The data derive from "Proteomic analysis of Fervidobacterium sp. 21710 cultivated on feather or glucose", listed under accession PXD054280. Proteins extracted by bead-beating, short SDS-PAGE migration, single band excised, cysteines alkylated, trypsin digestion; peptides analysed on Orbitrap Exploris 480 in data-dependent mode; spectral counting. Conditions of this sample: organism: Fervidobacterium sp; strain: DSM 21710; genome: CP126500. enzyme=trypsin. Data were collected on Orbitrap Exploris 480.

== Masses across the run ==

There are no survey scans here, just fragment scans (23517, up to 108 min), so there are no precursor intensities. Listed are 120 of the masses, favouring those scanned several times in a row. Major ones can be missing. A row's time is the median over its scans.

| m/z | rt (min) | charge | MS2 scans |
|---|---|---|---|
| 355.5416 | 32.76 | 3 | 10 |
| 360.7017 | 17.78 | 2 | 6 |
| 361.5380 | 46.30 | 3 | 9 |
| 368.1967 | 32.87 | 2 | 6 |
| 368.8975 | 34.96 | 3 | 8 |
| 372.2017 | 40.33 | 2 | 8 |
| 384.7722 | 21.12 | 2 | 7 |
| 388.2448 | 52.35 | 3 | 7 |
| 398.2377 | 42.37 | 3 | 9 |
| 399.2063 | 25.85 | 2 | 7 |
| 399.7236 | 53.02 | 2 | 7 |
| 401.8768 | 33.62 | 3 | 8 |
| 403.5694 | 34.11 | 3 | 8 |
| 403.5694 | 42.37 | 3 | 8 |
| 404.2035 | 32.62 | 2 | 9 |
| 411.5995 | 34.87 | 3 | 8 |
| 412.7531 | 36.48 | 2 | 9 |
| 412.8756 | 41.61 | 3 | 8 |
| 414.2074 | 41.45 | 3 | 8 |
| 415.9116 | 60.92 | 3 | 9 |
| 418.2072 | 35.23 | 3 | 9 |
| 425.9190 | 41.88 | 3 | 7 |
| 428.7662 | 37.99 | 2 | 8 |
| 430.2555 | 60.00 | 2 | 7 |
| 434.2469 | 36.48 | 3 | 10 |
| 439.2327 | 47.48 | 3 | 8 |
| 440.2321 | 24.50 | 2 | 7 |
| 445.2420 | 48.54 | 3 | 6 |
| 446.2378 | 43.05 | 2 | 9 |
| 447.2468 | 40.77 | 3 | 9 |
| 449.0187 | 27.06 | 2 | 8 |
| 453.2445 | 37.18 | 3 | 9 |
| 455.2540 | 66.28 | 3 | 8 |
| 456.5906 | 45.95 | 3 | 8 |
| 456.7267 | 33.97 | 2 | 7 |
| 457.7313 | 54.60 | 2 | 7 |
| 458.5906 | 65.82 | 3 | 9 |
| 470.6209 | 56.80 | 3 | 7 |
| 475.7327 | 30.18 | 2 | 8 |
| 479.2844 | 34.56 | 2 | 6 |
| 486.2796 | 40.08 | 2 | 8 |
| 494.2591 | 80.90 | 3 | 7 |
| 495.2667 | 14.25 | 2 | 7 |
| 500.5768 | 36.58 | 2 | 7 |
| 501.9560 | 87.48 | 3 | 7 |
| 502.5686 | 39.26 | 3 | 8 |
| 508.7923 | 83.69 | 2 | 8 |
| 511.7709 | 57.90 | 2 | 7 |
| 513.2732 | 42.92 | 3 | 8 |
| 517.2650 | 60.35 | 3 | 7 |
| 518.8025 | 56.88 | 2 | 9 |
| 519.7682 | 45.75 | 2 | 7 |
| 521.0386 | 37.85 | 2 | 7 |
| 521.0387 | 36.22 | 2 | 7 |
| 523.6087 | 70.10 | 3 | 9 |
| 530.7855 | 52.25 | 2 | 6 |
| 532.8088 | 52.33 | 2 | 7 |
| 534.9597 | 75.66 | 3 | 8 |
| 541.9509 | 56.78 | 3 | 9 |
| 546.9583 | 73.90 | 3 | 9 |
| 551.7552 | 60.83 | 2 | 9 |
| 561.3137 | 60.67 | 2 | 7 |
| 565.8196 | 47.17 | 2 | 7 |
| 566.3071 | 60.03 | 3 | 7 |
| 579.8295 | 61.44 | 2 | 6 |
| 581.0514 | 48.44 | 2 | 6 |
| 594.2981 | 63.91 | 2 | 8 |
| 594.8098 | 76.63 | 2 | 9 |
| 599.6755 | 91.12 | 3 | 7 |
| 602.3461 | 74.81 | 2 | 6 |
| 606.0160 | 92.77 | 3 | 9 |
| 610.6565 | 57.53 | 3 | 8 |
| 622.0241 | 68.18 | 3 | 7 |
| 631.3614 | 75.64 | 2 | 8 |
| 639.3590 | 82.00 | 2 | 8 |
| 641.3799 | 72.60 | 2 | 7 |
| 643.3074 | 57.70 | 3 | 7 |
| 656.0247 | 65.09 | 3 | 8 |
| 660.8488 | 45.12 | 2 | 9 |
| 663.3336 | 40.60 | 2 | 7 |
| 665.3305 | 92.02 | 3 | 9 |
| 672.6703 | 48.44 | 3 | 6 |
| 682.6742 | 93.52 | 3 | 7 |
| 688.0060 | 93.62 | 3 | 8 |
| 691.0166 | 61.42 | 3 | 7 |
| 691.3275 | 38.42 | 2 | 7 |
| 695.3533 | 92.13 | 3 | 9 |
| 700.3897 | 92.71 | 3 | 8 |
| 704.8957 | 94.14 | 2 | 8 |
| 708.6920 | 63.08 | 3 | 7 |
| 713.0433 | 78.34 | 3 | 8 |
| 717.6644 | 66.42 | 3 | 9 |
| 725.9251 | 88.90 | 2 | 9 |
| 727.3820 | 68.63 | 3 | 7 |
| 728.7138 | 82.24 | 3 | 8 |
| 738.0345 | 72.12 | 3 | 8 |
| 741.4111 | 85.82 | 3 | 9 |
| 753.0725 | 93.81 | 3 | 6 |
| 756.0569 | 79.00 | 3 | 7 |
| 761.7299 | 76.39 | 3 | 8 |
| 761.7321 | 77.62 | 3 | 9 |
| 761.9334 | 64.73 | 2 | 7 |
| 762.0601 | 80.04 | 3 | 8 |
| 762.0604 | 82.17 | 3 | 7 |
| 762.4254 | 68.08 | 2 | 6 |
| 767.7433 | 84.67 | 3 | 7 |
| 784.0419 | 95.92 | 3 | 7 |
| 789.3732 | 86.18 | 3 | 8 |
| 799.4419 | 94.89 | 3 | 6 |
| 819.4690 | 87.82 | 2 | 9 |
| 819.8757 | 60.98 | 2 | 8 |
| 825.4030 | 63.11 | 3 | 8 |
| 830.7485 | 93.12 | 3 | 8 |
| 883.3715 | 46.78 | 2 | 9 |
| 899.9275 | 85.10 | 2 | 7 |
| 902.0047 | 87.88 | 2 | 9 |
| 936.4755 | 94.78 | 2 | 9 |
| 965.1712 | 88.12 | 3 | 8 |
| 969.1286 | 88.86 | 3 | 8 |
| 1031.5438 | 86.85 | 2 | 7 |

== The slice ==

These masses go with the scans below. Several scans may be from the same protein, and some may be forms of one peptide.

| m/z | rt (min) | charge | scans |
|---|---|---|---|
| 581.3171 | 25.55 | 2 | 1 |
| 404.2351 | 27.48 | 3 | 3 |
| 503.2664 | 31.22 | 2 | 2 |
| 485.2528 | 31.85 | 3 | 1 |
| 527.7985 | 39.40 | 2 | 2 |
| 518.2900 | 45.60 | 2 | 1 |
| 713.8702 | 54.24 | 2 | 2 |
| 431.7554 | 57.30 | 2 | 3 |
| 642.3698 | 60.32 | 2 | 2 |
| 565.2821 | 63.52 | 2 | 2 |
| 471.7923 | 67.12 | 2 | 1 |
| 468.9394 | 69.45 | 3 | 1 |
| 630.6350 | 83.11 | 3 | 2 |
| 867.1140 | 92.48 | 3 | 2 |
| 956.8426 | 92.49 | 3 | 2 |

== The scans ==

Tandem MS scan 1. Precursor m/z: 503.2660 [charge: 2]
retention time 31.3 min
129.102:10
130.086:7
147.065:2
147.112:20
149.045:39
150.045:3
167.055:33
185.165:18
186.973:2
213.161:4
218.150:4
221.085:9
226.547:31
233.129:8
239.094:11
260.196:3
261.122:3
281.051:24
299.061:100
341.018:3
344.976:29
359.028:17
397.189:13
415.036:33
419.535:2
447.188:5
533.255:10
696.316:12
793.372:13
Ranking:
#1 LVPYADEAK (99%)
From: Aminotransferase (JM64_00885, A0A172T173, Fervidobacterium pennivorans)
Interpreted peaks:
147.112: y1
218.150: y2
533.255: y5
696.316: y6
793.372: y7
397.189: y7 2+
213.161: b2
129.102: y1-H2O
130.086: y1-NH3
185.165: a2
447.188: PYAD internal

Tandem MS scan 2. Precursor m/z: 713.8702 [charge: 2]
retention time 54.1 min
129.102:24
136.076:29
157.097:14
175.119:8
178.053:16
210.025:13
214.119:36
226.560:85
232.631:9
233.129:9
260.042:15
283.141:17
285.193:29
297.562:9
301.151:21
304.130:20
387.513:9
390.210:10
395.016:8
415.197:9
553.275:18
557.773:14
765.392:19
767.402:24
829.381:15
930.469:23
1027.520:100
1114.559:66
Ranking:
#1 VGGVSPYTIYQSR (99%)
From: Aminopeptidase (ENT72_01830, A0A172T5S2, Fervidobacterium pennivorans)
Interpreted peaks:
175.119: y1
390.210: y3
553.275: y4
767.402: y6
930.469: y7
1027.520: y8
1114.559: y9
157.097: b2
214.119: b3
129.102: a2
301.151: GGVS internal
136.076: imm Y

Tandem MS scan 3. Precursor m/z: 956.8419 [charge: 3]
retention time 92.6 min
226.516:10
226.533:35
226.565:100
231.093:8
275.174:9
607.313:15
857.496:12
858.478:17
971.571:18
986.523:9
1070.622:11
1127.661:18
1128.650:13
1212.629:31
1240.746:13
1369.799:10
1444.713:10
Ranking:
#1 LRFGDVIGIVGIEGETPEELQNNIQK (90%)
From: Aminopeptidase (ENT72_01830, A0A172T5S2, Fervidobacterium pennivorans)
Interpreted peaks:
275.174: y2
857.496: y7
986.523: y8
1212.629: y10
858.478: b8
971.571: b9
1070.622: b10
1127.661: b11
1240.746: b12
1369.799: b13

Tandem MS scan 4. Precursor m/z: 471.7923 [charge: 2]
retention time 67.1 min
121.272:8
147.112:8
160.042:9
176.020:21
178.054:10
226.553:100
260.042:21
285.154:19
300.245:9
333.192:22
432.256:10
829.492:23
Ranking:
#1 IGNLIVWK (98%)
From: Aminopeptidase (ENT72_01830, A0A172T5S2, Fervidobacterium pennivorans)
Interpreted peaks:
147.112: y1
333.192: y2
432.256: y3
829.492: y7
285.154: b3

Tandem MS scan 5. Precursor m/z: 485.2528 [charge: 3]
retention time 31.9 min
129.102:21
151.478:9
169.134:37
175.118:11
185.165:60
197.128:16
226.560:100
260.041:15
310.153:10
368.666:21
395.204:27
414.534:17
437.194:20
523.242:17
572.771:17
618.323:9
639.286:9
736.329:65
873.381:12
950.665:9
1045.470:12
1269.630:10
Ranking:
#1 LVPVTAHPEDGYR (99%)
From: Aminotransferase (JM64_00885, A0A172T173, Fervidobacterium pennivorans)
Interpreted peaks:
175.118: y1
395.204: y3
736.329: y6
368.666: y6 2+
873.381: y7
437.194: y7 2+
1045.470: y9
523.242: y9 2+
572.771: y10 2+
414.534: y11 3+
185.165: a2
169.134: VP-CO internal
197.128: VP internal
310.153: TAH internal

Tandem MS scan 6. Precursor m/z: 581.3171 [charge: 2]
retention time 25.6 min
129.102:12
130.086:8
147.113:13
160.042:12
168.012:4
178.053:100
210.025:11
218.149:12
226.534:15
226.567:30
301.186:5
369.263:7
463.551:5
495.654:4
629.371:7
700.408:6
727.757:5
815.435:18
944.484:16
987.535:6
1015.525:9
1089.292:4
Relative to scan 1, this peptide measures about 156.10 Da heavier. Recurring here: scan 1's y1 and y2. Shifted by that mass: scan 1's b2 to 369.263 (b3 here).
Ranking:
#1 RLVPYADEAK (99%)
From: Aminotransferase (JM64_00885, A0A172T173, Fervidobacterium pennivorans)
Interpreted peaks:
147.113: y1
218.149: y2
369.263: b3
629.371: b5
700.408: b6
815.435: b7
944.484: b8
1015.525: b9
129.102: y1-H2O
130.086: y1-NH3

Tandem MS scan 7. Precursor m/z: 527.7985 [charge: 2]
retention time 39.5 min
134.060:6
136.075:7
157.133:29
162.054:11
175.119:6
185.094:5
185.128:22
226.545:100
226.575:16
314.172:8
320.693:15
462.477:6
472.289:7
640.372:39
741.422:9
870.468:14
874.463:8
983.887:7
Ranking:
#1 ALETPASPIR (99%)
From: Aminotransferase (JM64_00885, A0A172T173, Fervidobacterium pennivorans)
Interpreted peaks:
175.119: y1
472.289: y4
640.372: y6
320.693: y6 2+
741.422: y7
870.468: y8
185.128: b2
314.172: b3
157.133: a2
185.094: SP internal

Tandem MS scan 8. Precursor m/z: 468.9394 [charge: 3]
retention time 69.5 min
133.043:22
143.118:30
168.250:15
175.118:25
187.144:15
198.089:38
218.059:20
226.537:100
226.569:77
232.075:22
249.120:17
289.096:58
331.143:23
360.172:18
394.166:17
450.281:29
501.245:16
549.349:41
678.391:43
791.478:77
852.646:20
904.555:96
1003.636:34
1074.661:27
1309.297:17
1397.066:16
Ranking:
#1 IGC(cam)AVIIEVFKR (99%)
From: Aminopeptidase (ENT72_01830, A0A172T5S2, Fervidobacterium pennivorans)
Interpreted peaks:
175.118: y1
450.281: y3
549.349: y4
678.391: y5
791.478: y6
904.555: y7
1003.636: y8
1074.661: y9
331.143: b3
501.245: b5
143.118: a2
218.059: GC(cam) internal
232.075: C(cam)A internal
289.096: GC(cam)A internal
133.043: imm C(cam)

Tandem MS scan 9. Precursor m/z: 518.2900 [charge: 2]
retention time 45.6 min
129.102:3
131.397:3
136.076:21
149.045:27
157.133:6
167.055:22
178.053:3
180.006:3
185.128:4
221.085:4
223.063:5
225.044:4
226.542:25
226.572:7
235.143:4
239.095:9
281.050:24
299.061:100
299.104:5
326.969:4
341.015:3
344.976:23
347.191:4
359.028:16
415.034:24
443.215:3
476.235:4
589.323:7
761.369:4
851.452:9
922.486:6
Ranking:
#1 IAYVLEAEK (99%)
From: a variant or close relative of Aminotransferase (JM64_00885, A0A172T173, Fervidobacterium pennivorans)
Interpreted peaks:
347.191: y3
476.235: y4
589.323: y5
851.452: y7
922.486: y8
185.128: b2
129.102: y1-H2O
157.133: a2
136.076: imm Y

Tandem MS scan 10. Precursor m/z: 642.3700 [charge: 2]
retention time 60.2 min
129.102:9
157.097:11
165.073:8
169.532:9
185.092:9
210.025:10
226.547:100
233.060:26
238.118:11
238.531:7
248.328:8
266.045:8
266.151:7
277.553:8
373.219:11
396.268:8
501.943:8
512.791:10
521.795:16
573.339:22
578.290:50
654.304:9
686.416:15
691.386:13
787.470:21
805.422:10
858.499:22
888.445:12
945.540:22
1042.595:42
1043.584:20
Ranking:
#1 AGIPSATISIPTR (99%)
From: Aminopeptidase (ENT72_01830, A0A172T5S2, Fervidobacterium pennivorans)
Interpreted peaks:
373.219: y3
573.339: y5
686.416: y6
787.470: y7
858.499: y8
945.540: y9
1042.595: y10
521.795: y10 2+
512.791: y10-H2O 2+

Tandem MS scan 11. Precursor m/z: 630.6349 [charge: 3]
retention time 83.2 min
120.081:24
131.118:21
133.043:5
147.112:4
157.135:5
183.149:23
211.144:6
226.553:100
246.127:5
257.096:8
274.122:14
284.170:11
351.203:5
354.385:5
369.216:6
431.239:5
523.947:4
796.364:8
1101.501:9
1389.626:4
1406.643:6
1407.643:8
Ranking:
#1 LC(cam)PIGTFGTFDSYFHK (45%)
#2 IC(cam)PIGTFGTFDSYFHK (45%)
From: Aminopeptidase (ENT72_01830, A0A172T5S2, Fervidobacterium pennivorans)
Interpreted peaks, assuming the first:
147.112: y1
284.170: y2
431.239: y3
796.364: y6
1101.501: y9
1406.643: y12
274.122: b2
1389.626: y12-NH3
246.127: a2
369.216: PIGT internal
120.081: imm F
133.043: imm C(cam)
1407.643: y12 iso1

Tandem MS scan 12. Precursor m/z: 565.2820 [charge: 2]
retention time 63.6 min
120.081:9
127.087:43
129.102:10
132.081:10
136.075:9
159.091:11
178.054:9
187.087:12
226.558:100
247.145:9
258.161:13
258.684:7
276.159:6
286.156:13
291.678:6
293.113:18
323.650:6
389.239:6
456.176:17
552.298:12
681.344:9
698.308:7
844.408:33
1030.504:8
Ranking:
#1 VWYEYIEK (99%)
From: Aminotransferase (JM64_00885, A0A172T173, Fervidobacterium pennivorans)
Interpreted peaks:
276.159: y2
389.239: y3
552.298: y4
681.344: y5
844.408: y6
1030.504: y7
286.156: b2
129.102: y1-H2O
258.161: a2
456.176: YEY internal
136.075: imm Y
159.091: imm W

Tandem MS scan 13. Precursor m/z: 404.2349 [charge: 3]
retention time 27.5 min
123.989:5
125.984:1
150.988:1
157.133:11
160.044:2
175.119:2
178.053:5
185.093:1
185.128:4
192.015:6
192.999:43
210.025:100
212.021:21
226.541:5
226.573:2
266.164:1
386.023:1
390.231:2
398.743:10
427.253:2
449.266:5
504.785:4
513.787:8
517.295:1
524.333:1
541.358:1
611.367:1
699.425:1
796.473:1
Against scan 7, the neutral mass is about 156.10 Da heavier. Recurring here: scan 7's b2 and y1. Moved by the same mass, divided by the ion's charge: scan 7's y6 to 796.473 (y7 here), y6 2+ to 398.743 (y7 2+ here).
Ranking:
#1 ALETPASPIRR (99%)
From: Aminotransferase (JM64_00885, A0A172T173, Fervidobacterium pennivorans)
Interpreted peaks:
175.119: y1
541.358: y4
699.425: y6
796.473: y7
398.743: y7 2+
449.266: y8 2+
513.787: y9 2+
185.128: b2
524.333: y4-NH3
611.367: y5-NH3
390.231: y7-NH3 2+
504.785: y9-H2O 2+
157.133: a2

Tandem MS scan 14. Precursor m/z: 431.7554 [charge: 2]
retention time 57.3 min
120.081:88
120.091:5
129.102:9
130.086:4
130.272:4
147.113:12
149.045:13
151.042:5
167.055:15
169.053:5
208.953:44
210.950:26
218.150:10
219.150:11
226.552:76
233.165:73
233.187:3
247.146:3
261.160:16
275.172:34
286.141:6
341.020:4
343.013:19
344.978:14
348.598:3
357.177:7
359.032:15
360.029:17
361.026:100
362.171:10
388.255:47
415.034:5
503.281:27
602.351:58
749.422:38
Ranking:
#1 LFVDIGAK (99%)
From: Aminopeptidase (ENT72_01830, A0A172T5S2, Fervidobacterium pennivorans)
Interpreted peaks:
147.113: y1
218.150: y2
275.172: y3
388.255: y4
503.281: y5
602.351: y6
749.422: y7
261.160: b2
129.102: y1-H2O
130.086: y1-NH3
233.165: a2
219.150: FV-CO internal
247.146: FV internal
286.141: DIG internal
357.177: DIGA internal
362.171: FVD internal
120.081: imm F

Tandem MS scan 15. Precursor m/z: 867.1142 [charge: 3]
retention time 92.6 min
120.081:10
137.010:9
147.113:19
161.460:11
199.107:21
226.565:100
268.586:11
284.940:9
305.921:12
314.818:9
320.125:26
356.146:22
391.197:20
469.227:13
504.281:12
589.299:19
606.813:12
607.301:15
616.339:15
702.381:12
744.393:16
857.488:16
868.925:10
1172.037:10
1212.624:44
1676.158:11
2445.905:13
Compared with scan 3, the neutral mass is about 269.18 Da lighter. The peaks in common include scan 3's y7 and y10. Shifted by that mass: scan 3's b8 to 589.299 (b6 here), b9 to 702.381 (b7 here).
Ranking:
#1 FGDVIGIVGIEGETPEELQNNIQK (90%)
From: Aminopeptidase (ENT72_01830, A0A172T5S2, Fervidobacterium pennivorans)
Interpreted peaks:
147.113: y1
616.339: y5
744.393: y6
857.488: y7
1212.624: y10
606.813: y10 2+
320.125: b3
589.299: b6
702.381: b7
356.146: PEE internal
469.227: PEEL internal
120.081: imm F

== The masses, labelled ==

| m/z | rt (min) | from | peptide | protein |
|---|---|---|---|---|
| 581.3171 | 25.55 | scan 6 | RLVPYADEAK | Aminotransferase (A0A172T173) |
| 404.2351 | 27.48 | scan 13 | ALETPASPIRR | Aminotransferase (A0A172T173) |
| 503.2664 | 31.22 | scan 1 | LVPYADEAK | Aminotransferase (A0A172T173) |
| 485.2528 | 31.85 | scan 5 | LVPVTAHPEDGYR | Aminotransferase (A0A172T173) |
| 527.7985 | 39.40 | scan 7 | ALETPASPIR | Aminotransferase (A0A172T173) |
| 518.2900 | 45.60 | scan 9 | IAYVLEAEK | a variant or close relative of Aminotransferase (A0A172T173) |
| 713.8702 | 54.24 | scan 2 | VGGVSPYTIYQSR | Aminopeptidase (A0A172T5S2) |
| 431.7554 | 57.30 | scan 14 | LFVDIGAK | Aminopeptidase (A0A172T5S2) |
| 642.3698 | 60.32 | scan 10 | AGIPSATISIPTR | Aminopeptidase (A0A172T5S2) |
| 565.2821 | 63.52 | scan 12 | VWYEYIEK | Aminotransferase (A0A172T173) |
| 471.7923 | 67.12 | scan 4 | IGNLIVWK | Aminopeptidase (A0A172T5S2) |
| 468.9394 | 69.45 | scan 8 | IGC(cam)AVIIEVFKR | Aminopeptidase (A0A172T5S2) |
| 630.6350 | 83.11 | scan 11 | LC(cam)PIGTFGTFDSYFHK (I or L uncertain) | Aminopeptidase (A0A172T5S2) |
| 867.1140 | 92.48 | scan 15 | FGDVIGIVGIEGETPEELQNNIQK | Aminopeptidase (A0A172T5S2) |
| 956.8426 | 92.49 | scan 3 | LRFGDVIGIVGIEGETPEELQNNIQK | Aminopeptidase (A0A172T5S2) |

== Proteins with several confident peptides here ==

- Scans 1, 5, 6, 7, 9, 12 and 13: 7 peptides of Aminotransferase (JM64_00885, A0A172T173, Fervidobacterium pennivorans) or of its close relatives.
- Scans 2, 3, 4, 8, 10, 11, 14 and 15: 8 peptides of Aminopeptidase (ENT72_01830, A0A172T5S2, Fervidobacterium pennivorans). These scans cover residues 41-48, 83-121, 127-134, 142-157, 171-182 and 293-305 of its 334 residues.